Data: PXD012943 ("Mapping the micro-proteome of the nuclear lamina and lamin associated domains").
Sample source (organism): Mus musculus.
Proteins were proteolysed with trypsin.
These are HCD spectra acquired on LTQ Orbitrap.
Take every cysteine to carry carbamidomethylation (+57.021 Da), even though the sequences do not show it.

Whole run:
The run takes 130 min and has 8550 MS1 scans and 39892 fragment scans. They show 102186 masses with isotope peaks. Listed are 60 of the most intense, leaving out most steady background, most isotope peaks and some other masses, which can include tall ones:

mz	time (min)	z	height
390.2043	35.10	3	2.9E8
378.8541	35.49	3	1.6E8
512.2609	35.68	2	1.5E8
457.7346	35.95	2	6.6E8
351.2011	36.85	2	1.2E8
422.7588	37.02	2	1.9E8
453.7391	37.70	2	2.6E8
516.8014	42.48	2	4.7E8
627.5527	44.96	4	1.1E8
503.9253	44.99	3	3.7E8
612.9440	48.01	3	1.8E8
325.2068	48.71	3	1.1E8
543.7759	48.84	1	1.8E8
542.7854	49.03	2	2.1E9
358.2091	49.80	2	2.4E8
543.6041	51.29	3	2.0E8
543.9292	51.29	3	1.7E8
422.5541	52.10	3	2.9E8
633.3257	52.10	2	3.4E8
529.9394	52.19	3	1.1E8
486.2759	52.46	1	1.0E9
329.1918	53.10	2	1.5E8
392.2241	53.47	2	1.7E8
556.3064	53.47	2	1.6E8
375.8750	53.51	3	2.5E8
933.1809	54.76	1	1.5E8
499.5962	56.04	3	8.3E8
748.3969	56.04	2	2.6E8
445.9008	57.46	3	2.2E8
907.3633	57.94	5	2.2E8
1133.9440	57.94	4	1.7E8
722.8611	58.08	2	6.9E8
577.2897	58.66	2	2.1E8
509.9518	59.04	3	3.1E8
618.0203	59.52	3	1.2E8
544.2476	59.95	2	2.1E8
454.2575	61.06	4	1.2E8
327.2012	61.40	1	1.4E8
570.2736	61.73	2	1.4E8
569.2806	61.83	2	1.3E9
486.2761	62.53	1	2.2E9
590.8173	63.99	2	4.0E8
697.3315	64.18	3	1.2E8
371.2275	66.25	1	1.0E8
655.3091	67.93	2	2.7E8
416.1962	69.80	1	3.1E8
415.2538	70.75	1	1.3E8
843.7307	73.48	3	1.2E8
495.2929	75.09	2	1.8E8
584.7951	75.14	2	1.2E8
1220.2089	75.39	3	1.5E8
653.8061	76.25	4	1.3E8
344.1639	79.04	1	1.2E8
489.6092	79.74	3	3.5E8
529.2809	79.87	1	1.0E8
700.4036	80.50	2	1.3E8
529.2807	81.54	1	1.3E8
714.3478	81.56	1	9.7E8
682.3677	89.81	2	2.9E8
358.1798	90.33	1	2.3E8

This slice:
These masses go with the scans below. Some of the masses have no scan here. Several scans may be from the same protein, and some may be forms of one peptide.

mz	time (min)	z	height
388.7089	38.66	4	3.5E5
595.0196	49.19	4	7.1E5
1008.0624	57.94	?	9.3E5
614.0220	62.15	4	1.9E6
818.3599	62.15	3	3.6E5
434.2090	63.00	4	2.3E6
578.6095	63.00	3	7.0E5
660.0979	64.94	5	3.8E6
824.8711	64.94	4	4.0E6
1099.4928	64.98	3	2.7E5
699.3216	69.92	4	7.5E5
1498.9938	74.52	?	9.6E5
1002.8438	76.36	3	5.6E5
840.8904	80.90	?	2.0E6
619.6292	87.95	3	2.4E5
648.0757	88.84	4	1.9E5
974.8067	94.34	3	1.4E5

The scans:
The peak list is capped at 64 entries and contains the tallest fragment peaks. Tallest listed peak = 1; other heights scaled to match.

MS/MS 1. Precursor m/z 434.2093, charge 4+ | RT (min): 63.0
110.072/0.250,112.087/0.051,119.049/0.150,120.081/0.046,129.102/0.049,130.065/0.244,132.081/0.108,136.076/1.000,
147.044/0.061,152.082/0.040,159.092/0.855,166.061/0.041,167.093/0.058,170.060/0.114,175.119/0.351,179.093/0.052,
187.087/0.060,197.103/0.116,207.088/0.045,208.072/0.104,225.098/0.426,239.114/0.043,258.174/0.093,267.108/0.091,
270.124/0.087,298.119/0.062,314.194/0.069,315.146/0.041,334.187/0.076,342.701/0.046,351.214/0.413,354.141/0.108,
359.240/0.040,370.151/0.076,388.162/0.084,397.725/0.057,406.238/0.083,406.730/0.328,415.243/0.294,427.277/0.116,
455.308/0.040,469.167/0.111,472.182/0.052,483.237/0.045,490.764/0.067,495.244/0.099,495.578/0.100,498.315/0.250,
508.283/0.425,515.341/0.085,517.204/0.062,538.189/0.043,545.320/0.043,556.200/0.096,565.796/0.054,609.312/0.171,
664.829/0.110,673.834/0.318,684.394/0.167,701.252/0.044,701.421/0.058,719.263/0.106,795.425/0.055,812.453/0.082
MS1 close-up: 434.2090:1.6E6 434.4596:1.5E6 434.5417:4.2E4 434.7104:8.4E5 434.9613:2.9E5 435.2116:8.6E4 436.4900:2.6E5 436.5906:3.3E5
Candidate: YSHESDWQWALRR
Assignment confidence: confident, 99%
Protein: NF-kappa-B-repressing factor (Nkrf, A0A668KL68)
Interpreted peaks:
- y1, 175.12
- y4, 515.34
- y4 2+, 258.17
- y5, 701.42
- y5 2+, 351.21
- y6 2+, 415.24
- y7 2+, 508.28
- y8 2+, 565.80
- y9 2+, 609.31
- y10 2+, 673.83
- y11 3+, 495.24
- b3, 388.16
- b4, 517.20
- b6, 719.26
- y2-NH3, 314.19
- y3-NH3, 427.28
- y4-NH3, 498.32
- y5-NH3, 684.39
- y5-NH3 2+, 342.70
- y6-NH3, 812.45
- y6-NH3 2+, 406.73
- y10-H2O 2+, 664.83
- b3-H2O, 370.15
- b6-H2O, 701.25
- internal SH-CO, 197.10
- internal SH-H2O, 207.09
- internal SH, 225.10
- internal HE-CO, 239.11
- internal HE, 267.11
- internal WQ, 315.15
- internal SHE, 354.14
- internal HESD, 469.17
- imm H, 110.07
- imm R-NH3, 112.09
- imm Y, 136.08
- imm W, 159.09
- y11 3+ iso1, 495.58

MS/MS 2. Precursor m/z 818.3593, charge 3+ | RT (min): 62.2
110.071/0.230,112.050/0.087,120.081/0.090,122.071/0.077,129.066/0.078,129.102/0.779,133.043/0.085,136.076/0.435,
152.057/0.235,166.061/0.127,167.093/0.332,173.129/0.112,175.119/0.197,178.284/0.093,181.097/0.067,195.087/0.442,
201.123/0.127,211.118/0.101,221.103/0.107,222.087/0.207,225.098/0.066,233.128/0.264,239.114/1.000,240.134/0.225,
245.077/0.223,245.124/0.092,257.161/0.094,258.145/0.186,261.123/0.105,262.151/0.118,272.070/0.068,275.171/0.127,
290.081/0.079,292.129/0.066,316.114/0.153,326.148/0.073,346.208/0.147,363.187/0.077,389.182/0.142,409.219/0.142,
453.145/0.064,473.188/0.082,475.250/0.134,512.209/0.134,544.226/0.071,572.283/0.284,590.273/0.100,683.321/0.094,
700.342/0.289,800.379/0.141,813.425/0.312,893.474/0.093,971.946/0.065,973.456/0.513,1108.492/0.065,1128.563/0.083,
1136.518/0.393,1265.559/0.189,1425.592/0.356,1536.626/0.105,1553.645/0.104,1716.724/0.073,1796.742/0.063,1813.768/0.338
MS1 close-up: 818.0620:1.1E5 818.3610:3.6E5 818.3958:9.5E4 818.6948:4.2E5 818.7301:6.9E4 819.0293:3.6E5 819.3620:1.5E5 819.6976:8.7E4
Candidate: THSGEKPYQCEYCLQYFSR
Assignment confidence: confident, 99%
Protein: Zinc finger protein 148 (Znf148, Q61624)
Interpreted peaks:
- y1, 175.12
- y2, 262.15
- y3, 409.22
- y4, 572.28
- y5, 700.34
- y6, 813.43
- y7, 973.46
- y8, 1136.52
- y9, 1265.56
- y10, 1425.59
- y11, 1553.65
- y12, 1716.72
- y13, 1813.77
- b2, 239.11
- b3, 326.15
- b5, 512.21
- y2-NH3, 245.12
- y5-NH3, 683.32
- y11-NH3, 1536.63
- y13-NH3, 1796.74
- b2-H2O, 221.10
- a2, 211.12
- internal HS, 225.10
- internal PY-CO, 233.13
- internal EK-H2O, 240.13
- internal EK, 258.15
- internal PY, 261.12
- internal CE-H2O, 272.07
- internal CE, 290.08
- internal YQ, 292.13
- internal PYQ, 389.18
- internal CEY, 453.15
- imm H, 110.07
- imm F, 120.08
- imm C(cam), 133.04
- imm Y, 136.08

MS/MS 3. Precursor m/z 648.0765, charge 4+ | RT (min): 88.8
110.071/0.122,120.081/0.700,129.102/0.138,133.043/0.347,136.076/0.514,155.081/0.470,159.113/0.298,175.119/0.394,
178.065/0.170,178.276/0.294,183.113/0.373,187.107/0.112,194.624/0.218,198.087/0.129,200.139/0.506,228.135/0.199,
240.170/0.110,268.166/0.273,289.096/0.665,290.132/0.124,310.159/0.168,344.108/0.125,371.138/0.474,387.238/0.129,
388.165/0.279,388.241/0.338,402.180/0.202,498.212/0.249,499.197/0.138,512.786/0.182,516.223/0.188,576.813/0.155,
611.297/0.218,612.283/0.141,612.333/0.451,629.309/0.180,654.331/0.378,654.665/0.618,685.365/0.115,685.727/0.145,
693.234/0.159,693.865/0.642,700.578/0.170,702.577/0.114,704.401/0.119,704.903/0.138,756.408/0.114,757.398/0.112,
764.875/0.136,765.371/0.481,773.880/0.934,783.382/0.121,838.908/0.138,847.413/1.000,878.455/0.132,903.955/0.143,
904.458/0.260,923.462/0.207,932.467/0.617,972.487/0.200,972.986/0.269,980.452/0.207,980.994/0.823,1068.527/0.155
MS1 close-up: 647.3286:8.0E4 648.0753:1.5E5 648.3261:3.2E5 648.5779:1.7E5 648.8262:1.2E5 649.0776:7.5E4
Candidate: QVCQLPGLFCYAQHIASIDGRR
Assignment confidence: confident, 99%
Protein: Mitochondrial carrier homolog 2 (Mtch2, Q791V5)
Interpreted peaks:
- y1, 175.12
- y3, 388.24
- y3 2+, 194.62
- y9 2+, 512.79
- y10 2+, 576.81
- y11 2+, 612.33
- y12 2+, 693.87
- y13 2+, 773.88
- y14 2+, 847.41
- y15 2+, 903.96
- y16 2+, 932.47
- y17 2+, 980.99
- y17 3+, 654.33
- b2, 228.14
- b3, 388.17
- b4, 516.22
- b5, 629.31
- b7, 783.38
- y7-H2O, 756.41
- y7-NH3, 757.40
- y13-H2O 2+, 764.88
- y14-NH3 2+, 838.91
- y16-H2O 2+, 923.46
- y17-NH3 2+, 972.49
- b3-NH3, 371.14
- b4-H2O, 498.21
- b4-NH3, 499.20
- b5-H2O, 611.30
- b5-NH3, 612.28
- b7-H2O, 765.37
- b8-H2O, 878.46
- a2, 200.14
- internal PG, 155.08
- internal LPG, 268.17
- internal CQ, 289.10
- internal CQL, 402.18
- imm H, 110.07
- imm F, 120.08
- imm C(cam), 133.04
- imm Y, 136.08
- y17 3+ iso1, 654.67
- y15 2+ iso1, 904.46
- y17-NH3 2+ iso1, 972.99

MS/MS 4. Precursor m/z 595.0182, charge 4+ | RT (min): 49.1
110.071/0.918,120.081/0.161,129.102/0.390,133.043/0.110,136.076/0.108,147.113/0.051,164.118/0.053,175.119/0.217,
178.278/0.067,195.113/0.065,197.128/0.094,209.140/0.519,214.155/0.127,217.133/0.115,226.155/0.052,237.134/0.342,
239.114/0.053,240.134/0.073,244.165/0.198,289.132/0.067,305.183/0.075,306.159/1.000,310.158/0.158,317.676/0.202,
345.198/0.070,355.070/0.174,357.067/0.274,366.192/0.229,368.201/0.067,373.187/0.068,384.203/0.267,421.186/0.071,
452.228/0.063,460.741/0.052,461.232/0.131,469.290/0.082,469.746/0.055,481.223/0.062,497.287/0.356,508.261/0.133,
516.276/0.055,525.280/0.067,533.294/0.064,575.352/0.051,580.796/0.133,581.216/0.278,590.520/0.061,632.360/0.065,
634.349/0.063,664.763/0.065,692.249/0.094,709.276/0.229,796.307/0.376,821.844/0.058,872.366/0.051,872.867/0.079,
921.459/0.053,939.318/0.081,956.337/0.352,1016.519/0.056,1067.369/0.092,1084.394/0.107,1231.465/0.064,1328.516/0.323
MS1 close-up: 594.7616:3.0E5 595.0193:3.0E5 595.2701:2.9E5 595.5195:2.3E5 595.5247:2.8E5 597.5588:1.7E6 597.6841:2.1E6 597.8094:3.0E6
Candidate: HVFIHTGEKPFQCSQCDMR
Assignment confidence: fairly confident, 90%
Protein: Zinc finger protein 148 (Znf148, Q61624)
Interpreted peaks:
- y1, 175.12
- y2, 306.16
- y3, 421.19
- y4, 581.22
- y5, 709.28
- y6, 796.31
- y7, 956.34
- y8, 1084.39
- y9, 1231.47
- y10, 1328.52
- y10 2+, 664.76
- y13 2+, 821.84
- y14 2+, 872.37
- b2, 237.13
- b3, 384.20
- b4, 497.29
- b5, 634.35
- b5 2+, 317.68
- b6 2+, 368.20
- b8, 921.46
- b8 2+, 461.23
- b9 2+, 525.28
- y2-NH3, 289.13
- y5-NH3, 692.25
- y7-NH3, 939.32
- y8-NH3, 1067.37
- b3-H2O, 366.19
- b8-H2O 2+, 452.23
- b9-H2O 2+, 516.28
- a2, 209.14
- a4, 469.29
- precursor-H2O 4+, 590.52
- internal KP, 226.16
- internal HT, 239.11
- internal PFQ, 373.19
- imm H, 110.07
- imm F, 120.08
- imm C(cam), 133.04
- y14 2+ iso1, 872.87

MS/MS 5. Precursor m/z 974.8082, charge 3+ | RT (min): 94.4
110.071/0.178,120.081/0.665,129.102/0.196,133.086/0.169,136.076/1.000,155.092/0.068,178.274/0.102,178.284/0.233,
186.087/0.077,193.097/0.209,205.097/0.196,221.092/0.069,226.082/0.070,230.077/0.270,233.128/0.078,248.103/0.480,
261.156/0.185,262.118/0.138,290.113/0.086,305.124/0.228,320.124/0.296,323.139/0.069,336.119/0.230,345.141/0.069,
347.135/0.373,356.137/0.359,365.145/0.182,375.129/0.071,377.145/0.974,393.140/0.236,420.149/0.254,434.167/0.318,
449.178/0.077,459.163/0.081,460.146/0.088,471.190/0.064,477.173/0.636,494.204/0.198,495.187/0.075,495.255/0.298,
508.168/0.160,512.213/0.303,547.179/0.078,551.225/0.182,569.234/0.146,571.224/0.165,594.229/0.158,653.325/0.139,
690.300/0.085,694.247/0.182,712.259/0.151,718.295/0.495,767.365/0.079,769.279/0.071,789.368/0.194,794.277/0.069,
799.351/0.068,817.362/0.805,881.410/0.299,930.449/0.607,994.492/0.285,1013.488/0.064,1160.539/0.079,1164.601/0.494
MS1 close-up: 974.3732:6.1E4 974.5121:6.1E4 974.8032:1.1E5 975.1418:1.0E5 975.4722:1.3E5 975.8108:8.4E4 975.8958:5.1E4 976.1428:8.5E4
Candidate: HW(diox)TNFVITENANDAIGILNNSASFNK
Assignment confidence: fairly confident, 90%
Protein: NF-kappa-B-repressing factor (Nkrf, A0A668KL68)
Interpreted peaks:
- y2, 261.16
- y4, 495.26
- y6, 653.33
- y7, 767.37
- y8, 881.41
- y9, 994.49
- y11, 1164.60
- b2, 356.14
- b4, 571.22
- b5, 718.30
- b6, 817.36
- b7, 930.45
- b9, 1160.54
- y1-H2O, 129.10
- b6-H2O, 799.35
- b8-H2O, 1013.49
- a5, 690.30
- a6, 789.37
- internal TEN, 345.14
- internal W(diox)TN, 434.17
- imm H, 110.07
- imm F, 120.08

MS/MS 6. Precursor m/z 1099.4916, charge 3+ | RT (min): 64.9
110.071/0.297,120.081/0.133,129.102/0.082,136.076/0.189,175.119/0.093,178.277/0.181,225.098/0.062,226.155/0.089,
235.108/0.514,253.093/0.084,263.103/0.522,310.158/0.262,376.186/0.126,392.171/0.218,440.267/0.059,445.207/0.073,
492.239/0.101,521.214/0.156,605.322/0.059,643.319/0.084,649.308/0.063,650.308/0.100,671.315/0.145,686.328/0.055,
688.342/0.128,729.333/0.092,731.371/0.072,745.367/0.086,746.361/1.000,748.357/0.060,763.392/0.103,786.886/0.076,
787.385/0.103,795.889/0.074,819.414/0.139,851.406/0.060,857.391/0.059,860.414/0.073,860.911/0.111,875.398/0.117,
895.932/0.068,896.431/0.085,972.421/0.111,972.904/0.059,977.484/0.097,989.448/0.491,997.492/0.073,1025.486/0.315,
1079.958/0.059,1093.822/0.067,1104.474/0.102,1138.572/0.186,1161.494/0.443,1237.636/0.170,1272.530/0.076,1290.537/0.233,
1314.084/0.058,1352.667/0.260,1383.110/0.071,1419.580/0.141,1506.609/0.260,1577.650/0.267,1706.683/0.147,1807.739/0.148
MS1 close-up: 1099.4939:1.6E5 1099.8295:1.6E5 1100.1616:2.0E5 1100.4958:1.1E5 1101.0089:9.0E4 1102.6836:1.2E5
Candidate: DFLSAHK(bio)IVDHTEASEEGDNEPKECGR
Assignment confidence: fairly confident, 90%
Protein: Protein Shroom4 (Shroom4, Q1W617)
Interpreted peaks:
- y1, 175.12
- y3, 392.17
- y4, 521.21
- y5, 649.31
- y6, 746.36
- y7, 875.40
- y8, 989.45
- y9, 1104.47
- y10, 1161.49
- y11, 1290.54
- y12, 1419.58
- y13, 1506.61
- y14, 1577.65
- y15, 1706.68
- y16, 1807.74
- y17 2+, 972.90
- y19 2+, 1079.96
- b2, 263.10
- b3, 376.19
- b6, 671.32
- b7, 1025.49
- b8, 1138.57
- b9, 1237.64
- b10, 1352.67
- b11 2+, 745.37
- b12 2+, 795.89
- b13 2+, 860.41
- b14 2+, 895.93
- y6-NH3, 729.33
- y7-H2O, 857.39
- y8-NH3, 972.42
- y11-H2O, 1272.53
- b4-H2O, 445.21
- b12-H2O 2+, 786.89
- b13-H2O 2+, 851.41
- a2, 235.11
- a6, 643.32
- a7, 997.49
- precursor-NH3 3+, 1093.82
- internal DH-CO, 225.10
- internal PK, 226.16
- internal DH, 253.09
- internal HK(bio), 492.24
- internal HK(bio)I, 605.32
- internal SAHK(bio), 650.31
- imm H, 110.07
- imm F, 120.08
- b12-H2O 2+ iso1, 787.39
- b13 2+ iso1, 860.91
- b14 2+ iso1, 896.43

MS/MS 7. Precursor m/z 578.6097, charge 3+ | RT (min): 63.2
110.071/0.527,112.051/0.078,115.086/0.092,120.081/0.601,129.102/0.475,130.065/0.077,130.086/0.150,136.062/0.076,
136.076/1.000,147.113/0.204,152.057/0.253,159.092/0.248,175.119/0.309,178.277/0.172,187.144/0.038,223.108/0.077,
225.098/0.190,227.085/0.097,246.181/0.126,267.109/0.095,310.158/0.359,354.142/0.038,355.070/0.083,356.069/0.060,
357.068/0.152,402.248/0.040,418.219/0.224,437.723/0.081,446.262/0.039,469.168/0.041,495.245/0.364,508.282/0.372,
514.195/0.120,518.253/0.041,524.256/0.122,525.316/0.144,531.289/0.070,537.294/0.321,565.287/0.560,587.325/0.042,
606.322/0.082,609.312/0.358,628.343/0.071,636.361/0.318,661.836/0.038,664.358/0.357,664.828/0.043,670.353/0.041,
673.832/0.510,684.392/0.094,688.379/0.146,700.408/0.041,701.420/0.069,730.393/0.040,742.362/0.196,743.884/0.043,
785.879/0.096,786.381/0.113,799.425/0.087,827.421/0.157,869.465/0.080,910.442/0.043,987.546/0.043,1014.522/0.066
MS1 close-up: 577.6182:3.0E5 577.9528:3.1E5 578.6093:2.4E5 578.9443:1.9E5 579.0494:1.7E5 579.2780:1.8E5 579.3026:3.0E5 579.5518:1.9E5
Same neutral mass as scan 1, at another charge and at about the same time. The peaks in common include scan 1's y1, y5, y7 2+, y9 2+, y10 2+ and y11 3+.
Candidate: YSHESDWQWALRR
Assignment confidence: confident, 99%
Protein: NF-kappa-B-repressing factor (Nkrf, A0A668KL68)
Interpreted peaks:
- y1, 175.12
- y5, 701.42
- y7 2+, 508.28
- y9 2+, 609.31
- y10 2+, 673.83
- y11 2+, 742.36
- y11 3+, 495.25
- y12 2+, 785.88
- y12 3+, 524.26
- y5-NH3, 684.39
- y10-H2O 2+, 664.83
- a2, 223.11
- internal SHE, 354.14
- internal HESD, 469.17
- imm H, 110.07
- imm Y, 136.08
- imm W, 159.09
- y12 2+ iso1, 786.38
Likely co-fragmented peptide: RGFGFVYFQSHDAADKAAVVK, 4+, precursor 579.05. Ions: y1 147.11, y2 246.18, b4 418.22, b5 565.29, b6 664.36, b7 827.42, y10 987.55

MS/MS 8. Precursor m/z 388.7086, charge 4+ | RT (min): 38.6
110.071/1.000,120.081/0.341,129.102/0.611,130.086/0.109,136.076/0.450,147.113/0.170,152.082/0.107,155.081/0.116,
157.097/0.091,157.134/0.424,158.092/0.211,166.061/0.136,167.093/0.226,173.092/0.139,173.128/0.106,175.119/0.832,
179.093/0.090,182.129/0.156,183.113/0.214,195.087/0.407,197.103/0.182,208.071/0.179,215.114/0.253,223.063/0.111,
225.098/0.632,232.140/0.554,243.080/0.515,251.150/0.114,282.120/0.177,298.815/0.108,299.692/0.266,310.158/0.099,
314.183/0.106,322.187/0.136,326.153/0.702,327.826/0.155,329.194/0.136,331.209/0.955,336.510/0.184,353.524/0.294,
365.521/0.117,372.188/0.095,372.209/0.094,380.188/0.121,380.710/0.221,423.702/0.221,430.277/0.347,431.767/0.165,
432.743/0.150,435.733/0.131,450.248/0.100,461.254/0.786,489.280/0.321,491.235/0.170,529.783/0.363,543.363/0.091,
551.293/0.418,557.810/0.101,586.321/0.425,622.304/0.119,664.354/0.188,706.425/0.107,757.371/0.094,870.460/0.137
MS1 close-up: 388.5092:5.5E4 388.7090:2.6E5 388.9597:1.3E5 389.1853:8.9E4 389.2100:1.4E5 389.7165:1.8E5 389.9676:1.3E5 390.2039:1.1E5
Candidate: SHGVGHDRYLVVGR
Assignment confidence: confident, 99%
Protein: NF-kappa-B-repressing factor (Nkrf, A0A668KL68)
Interpreted peaks:
- y1, 175.12
- y2, 232.14
- y3, 331.21
- y4, 430.28
- y5, 543.36
- y6, 706.43
- y7 2+, 431.77
- y8 2+, 489.28
- y9 2+, 557.81
- y9 3+, 372.21
- y10 2+, 586.32
- b2, 225.10
- b3, 282.12
- b8 2+, 423.70
- y1-NH3, 158.09
- y2-NH3, 215.11
- y3-NH3, 314.18
- a2, 197.10
- internal GV-CO, 129.10
- internal GV, 157.10
- internal HG-CO, 167.09
- internal HG, 195.09
- imm H, 110.07
- imm Y, 136.08

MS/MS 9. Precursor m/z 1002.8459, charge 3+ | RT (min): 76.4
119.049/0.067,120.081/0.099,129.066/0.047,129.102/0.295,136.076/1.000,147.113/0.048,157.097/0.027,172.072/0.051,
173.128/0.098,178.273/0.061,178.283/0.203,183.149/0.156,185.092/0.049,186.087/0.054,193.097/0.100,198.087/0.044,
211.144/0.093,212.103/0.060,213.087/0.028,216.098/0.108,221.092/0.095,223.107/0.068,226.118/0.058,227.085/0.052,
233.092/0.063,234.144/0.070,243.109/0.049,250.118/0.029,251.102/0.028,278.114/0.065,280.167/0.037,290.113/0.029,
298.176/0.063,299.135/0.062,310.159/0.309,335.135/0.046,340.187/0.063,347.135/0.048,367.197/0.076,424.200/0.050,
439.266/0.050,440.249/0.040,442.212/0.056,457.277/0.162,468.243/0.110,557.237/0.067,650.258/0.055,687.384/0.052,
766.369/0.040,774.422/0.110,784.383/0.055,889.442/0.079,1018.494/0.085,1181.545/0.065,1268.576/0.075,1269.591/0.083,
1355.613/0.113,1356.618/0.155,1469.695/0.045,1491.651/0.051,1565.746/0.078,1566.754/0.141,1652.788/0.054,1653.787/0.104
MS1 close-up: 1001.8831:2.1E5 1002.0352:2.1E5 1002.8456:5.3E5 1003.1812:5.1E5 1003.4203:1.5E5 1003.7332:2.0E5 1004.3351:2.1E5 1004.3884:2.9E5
Candidate: SLKQPLEQSQTISPLSSYEDSK(bio)VSK with an M+1 precursor
Assignment confidence: fairly confident, 90%
Protein: Zinc finger protein 148 (Znf148, Q61624)
Interpreted peaks:
- y1, 147.11
- y2, 234.14
- y4, 687.38
- y5, 774.42
- y6, 889.44
- y7, 1018.49
- y8, 1181.55
- y9, 1268.58
- y10, 1355.61
- y12, 1565.75
- y13, 1652.79
- b4, 457.28
- y1-H2O, 129.10
- b4-H2O, 439.27
- b4-NH3, 440.25
- a2, 173.13
- internal ISP-H2O, 280.17
- internal ISP, 298.18
- internal PLE, 340.19
- internal QPLE, 468.24
- internal DSK(bio), 557.24
- imm Y, 136.08
- y10 iso1, 1356.62
- y12 iso1, 1566.75
- y13 iso1, 1653.79

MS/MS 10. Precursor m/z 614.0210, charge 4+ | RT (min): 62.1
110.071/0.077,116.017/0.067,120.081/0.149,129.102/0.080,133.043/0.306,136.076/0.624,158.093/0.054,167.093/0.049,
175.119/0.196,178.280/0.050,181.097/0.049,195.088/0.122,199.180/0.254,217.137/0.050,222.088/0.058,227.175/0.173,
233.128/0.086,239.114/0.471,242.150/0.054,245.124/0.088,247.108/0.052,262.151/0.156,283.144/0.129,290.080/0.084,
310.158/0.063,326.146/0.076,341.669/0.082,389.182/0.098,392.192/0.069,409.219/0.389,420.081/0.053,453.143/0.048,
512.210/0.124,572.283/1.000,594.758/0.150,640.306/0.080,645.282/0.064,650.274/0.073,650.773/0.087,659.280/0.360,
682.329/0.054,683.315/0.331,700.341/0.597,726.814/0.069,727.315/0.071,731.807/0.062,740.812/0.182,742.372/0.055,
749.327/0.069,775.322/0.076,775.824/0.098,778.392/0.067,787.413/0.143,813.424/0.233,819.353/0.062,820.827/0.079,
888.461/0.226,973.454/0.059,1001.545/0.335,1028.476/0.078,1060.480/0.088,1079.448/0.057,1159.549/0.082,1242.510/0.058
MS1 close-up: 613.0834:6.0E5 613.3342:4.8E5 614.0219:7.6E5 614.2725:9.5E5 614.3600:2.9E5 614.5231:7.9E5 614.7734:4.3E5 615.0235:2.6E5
Same neutral mass as scan 2, at another charge and at about the same time. Shared peaks include that scan's b5, y1, y2, y3, y4, y5, y6 and y7.
Candidate: THSGEKPYQCEYCLQYFSR
Assignment confidence: confident, 99%
Protein: Zinc finger protein 148 (Znf148, Q61624)
Interpreted peaks:
- y1, 175.12
- y2, 262.15
- y3, 409.22
- y4, 572.28
- y5, 700.34
- y6, 813.42
- y7, 973.45
- b2, 239.11
- b3, 326.15
- b5, 512.21
- b6, 640.31
- b9, 1028.48
- b10 2+, 594.76
- b11 2+, 659.28
- b12 2+, 740.81
- b13 2+, 820.83
- y1-NH3, 158.09
- y2-NH3, 245.12
- y3-NH3, 392.19
- y5-H2O, 682.33
- y5-NH3, 683.32
- y5-H2O 2+, 341.67
- b11-H2O 2+, 650.27
- b11-NH3 2+, 650.77
- b12-H2O 2+, 731.81
- internal LQ, 242.15
- internal CE, 290.08
- internal PYQ, 389.18
- internal CEY, 453.14
- imm H, 110.07
- imm F, 120.08
- imm C(cam), 133.04
- imm Y, 136.08

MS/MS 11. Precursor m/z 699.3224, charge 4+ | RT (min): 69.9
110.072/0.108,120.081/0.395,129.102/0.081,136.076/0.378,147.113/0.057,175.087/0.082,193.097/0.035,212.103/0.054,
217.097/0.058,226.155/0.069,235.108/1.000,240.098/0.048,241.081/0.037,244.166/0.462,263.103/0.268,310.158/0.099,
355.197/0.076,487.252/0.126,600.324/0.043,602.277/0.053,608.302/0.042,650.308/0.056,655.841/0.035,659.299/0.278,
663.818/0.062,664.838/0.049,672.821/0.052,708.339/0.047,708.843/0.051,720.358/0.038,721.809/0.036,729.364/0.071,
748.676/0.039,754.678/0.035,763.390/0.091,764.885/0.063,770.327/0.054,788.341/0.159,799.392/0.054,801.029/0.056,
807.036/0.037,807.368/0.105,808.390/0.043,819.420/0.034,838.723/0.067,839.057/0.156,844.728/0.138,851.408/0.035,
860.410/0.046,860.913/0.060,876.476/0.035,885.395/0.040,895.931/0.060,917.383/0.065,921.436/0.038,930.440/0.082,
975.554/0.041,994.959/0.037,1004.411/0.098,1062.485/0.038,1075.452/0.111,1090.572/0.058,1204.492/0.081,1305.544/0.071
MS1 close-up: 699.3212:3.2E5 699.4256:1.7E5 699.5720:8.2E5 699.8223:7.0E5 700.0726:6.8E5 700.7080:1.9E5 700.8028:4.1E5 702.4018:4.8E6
Against scan 6, the neutral mass is about 502.19 Da lighter. Shared peaks include that scan's b2, b13 2+ and b14 2+. Moved by the same mass: scan 6's y5 to 147.11 (y1 here), y6 to 244.17 (y2 here), y8 to 487.25 (y4 here), y9 to 602.28 (y5 here), y10 to 659.30 (y6 here).
Candidate: DFLSAHK(bio)IVDHTEASEEGDNEPK
Assignment confidence: fairly confident, 85%
Protein: Protein Shroom4 (Shroom4, Q1W617)
Interpreted peaks:
- y1, 147.11
- y2, 244.17
- y4, 487.25
- y5, 602.28
- y6, 659.30
- y7, 788.34
- y8, 917.38
- y9, 1004.41
- y10, 1075.45
- y11, 1204.49
- y12, 1305.54
- y13 2+, 721.81
- y16 2+, 885.40
- y17 2+, 1062.49
- y20 3+, 807.04
- y21 3+, 844.73
- b2, 263.10
- b13 2+, 860.41
- b14 2+, 895.93
- y1-H2O, 129.10
- y2-H2O, 226.16
- y3-H2O, 355.20
- y7-H2O, 770.33
- b13-H2O 2+, 851.41
- b15-H2O 2+, 930.44
- b16-H2O 2+, 994.96
- a2, 235.11
- internal SAHK(bio), 650.31
- imm H, 110.07
- imm F, 120.08
- b13 2+ iso1, 860.91

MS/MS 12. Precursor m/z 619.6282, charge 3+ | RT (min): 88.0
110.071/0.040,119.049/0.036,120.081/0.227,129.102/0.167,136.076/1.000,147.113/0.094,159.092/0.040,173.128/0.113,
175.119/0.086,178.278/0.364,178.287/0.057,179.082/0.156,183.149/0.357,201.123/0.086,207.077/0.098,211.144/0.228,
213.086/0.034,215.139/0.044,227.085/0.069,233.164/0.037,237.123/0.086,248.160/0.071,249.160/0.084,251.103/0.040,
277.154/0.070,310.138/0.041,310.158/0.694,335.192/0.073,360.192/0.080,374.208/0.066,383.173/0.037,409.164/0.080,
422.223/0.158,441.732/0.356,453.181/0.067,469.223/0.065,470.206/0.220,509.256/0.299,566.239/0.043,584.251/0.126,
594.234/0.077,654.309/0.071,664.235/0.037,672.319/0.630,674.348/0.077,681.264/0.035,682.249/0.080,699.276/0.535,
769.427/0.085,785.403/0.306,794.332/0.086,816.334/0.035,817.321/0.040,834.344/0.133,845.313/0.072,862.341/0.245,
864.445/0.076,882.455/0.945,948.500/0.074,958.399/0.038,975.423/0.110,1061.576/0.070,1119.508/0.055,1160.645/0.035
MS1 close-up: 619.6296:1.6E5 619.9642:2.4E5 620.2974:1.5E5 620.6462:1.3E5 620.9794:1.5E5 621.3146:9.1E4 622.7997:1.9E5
Candidate: DK(bio)NDYLPLYSSSTK
Assignment confidence: fairly confident, 90%
Protein: Zinc finger protein 148 (Znf148, Q61624)
Interpreted peaks:
- y1, 147.11
- y2, 248.16
- y3, 335.19
- y4, 422.22
- y5, 509.26
- y6, 672.32
- y7, 785.40
- y8, 882.46
- y8 2+, 441.73
- b2, 470.21
- b3, 584.25
- b4, 699.28
- b5, 862.34
- b6, 975.42
- y1-H2O, 129.10
- y3-H2O 2+, 159.09
- y6-H2O, 654.31
- y8-H2O, 864.45
- b2-NH3, 453.18
- b3-H2O, 566.24
- b4-H2O, 681.26
- b4-NH3, 682.25
- b5-NH3, 845.31
- b6-NH3, 958.40
- a5, 834.34
- internal LP-CO, 183.15
- internal LP, 211.14
- internal YL-CO, 249.16
- internal YS, 251.10
- internal YL, 277.15
- internal YLP, 374.21
- internal K(bio)N, 469.22
- imm Y, 136.08

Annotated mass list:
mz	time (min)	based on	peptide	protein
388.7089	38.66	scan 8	SHGVGHDRYLVVGR	Nkrf
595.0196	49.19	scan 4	HVFIHTGEKPFQCSQCDMR	Znf148
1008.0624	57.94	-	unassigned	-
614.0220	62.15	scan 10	THSGEKPYQCEYCLQYFSR	Znf148
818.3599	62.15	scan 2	THSGEKPYQCEYCLQYFSR	Znf148
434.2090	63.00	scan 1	YSHESDWQWALRR	Nkrf
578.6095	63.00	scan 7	YSHESDWQWALRR	Nkrf
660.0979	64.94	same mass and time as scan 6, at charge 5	DFLSAHK(bio)IVDHTEASEEGDNEPKECGR	Shroom4
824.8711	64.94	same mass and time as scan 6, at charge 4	DFLSAHK(bio)IVDHTEASEEGDNEPKECGR	Shroom4
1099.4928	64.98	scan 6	DFLSAHK(bio)IVDHTEASEEGDNEPKECGR	Shroom4
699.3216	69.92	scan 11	DFLSAHK(bio)IVDHTEASEEGDNEPK	Shroom4
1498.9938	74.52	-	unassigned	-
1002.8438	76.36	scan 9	SLKQPLEQSQTISPLSSYEDSK(bio)VSK with an M+1 precursor	Znf148
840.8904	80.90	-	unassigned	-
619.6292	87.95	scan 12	DK(bio)NDYLPLYSSSTK	Znf148
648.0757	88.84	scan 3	QVCQLPGLFCYAQHIASIDGRR	Mtch2
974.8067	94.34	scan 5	HW(diox)TNFVITENANDAIGILNNSASFNK	Nkrf

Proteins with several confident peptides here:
- Scans 1, 5, 7 and 8: 3 peptides of NF-kappa-B-repressing factor (Nkrf, A0A668KL68). These scans cover residues 43-55, 430-455 and 743-756 of its 784 residues.
- Scans 2, 4, 9, 10 and 12: 4 peptides of Zinc finger protein 148 (Znf148, Q61624). These scans cover residues 189-207, 248-266, 341-354 and 400-424 of its 794 residues.
- Scans 6 and 11: 2 peptides of Protein Shroom4 (Shroom4, Q1W617). These scans cover residues 532-558 of its 1475 residues.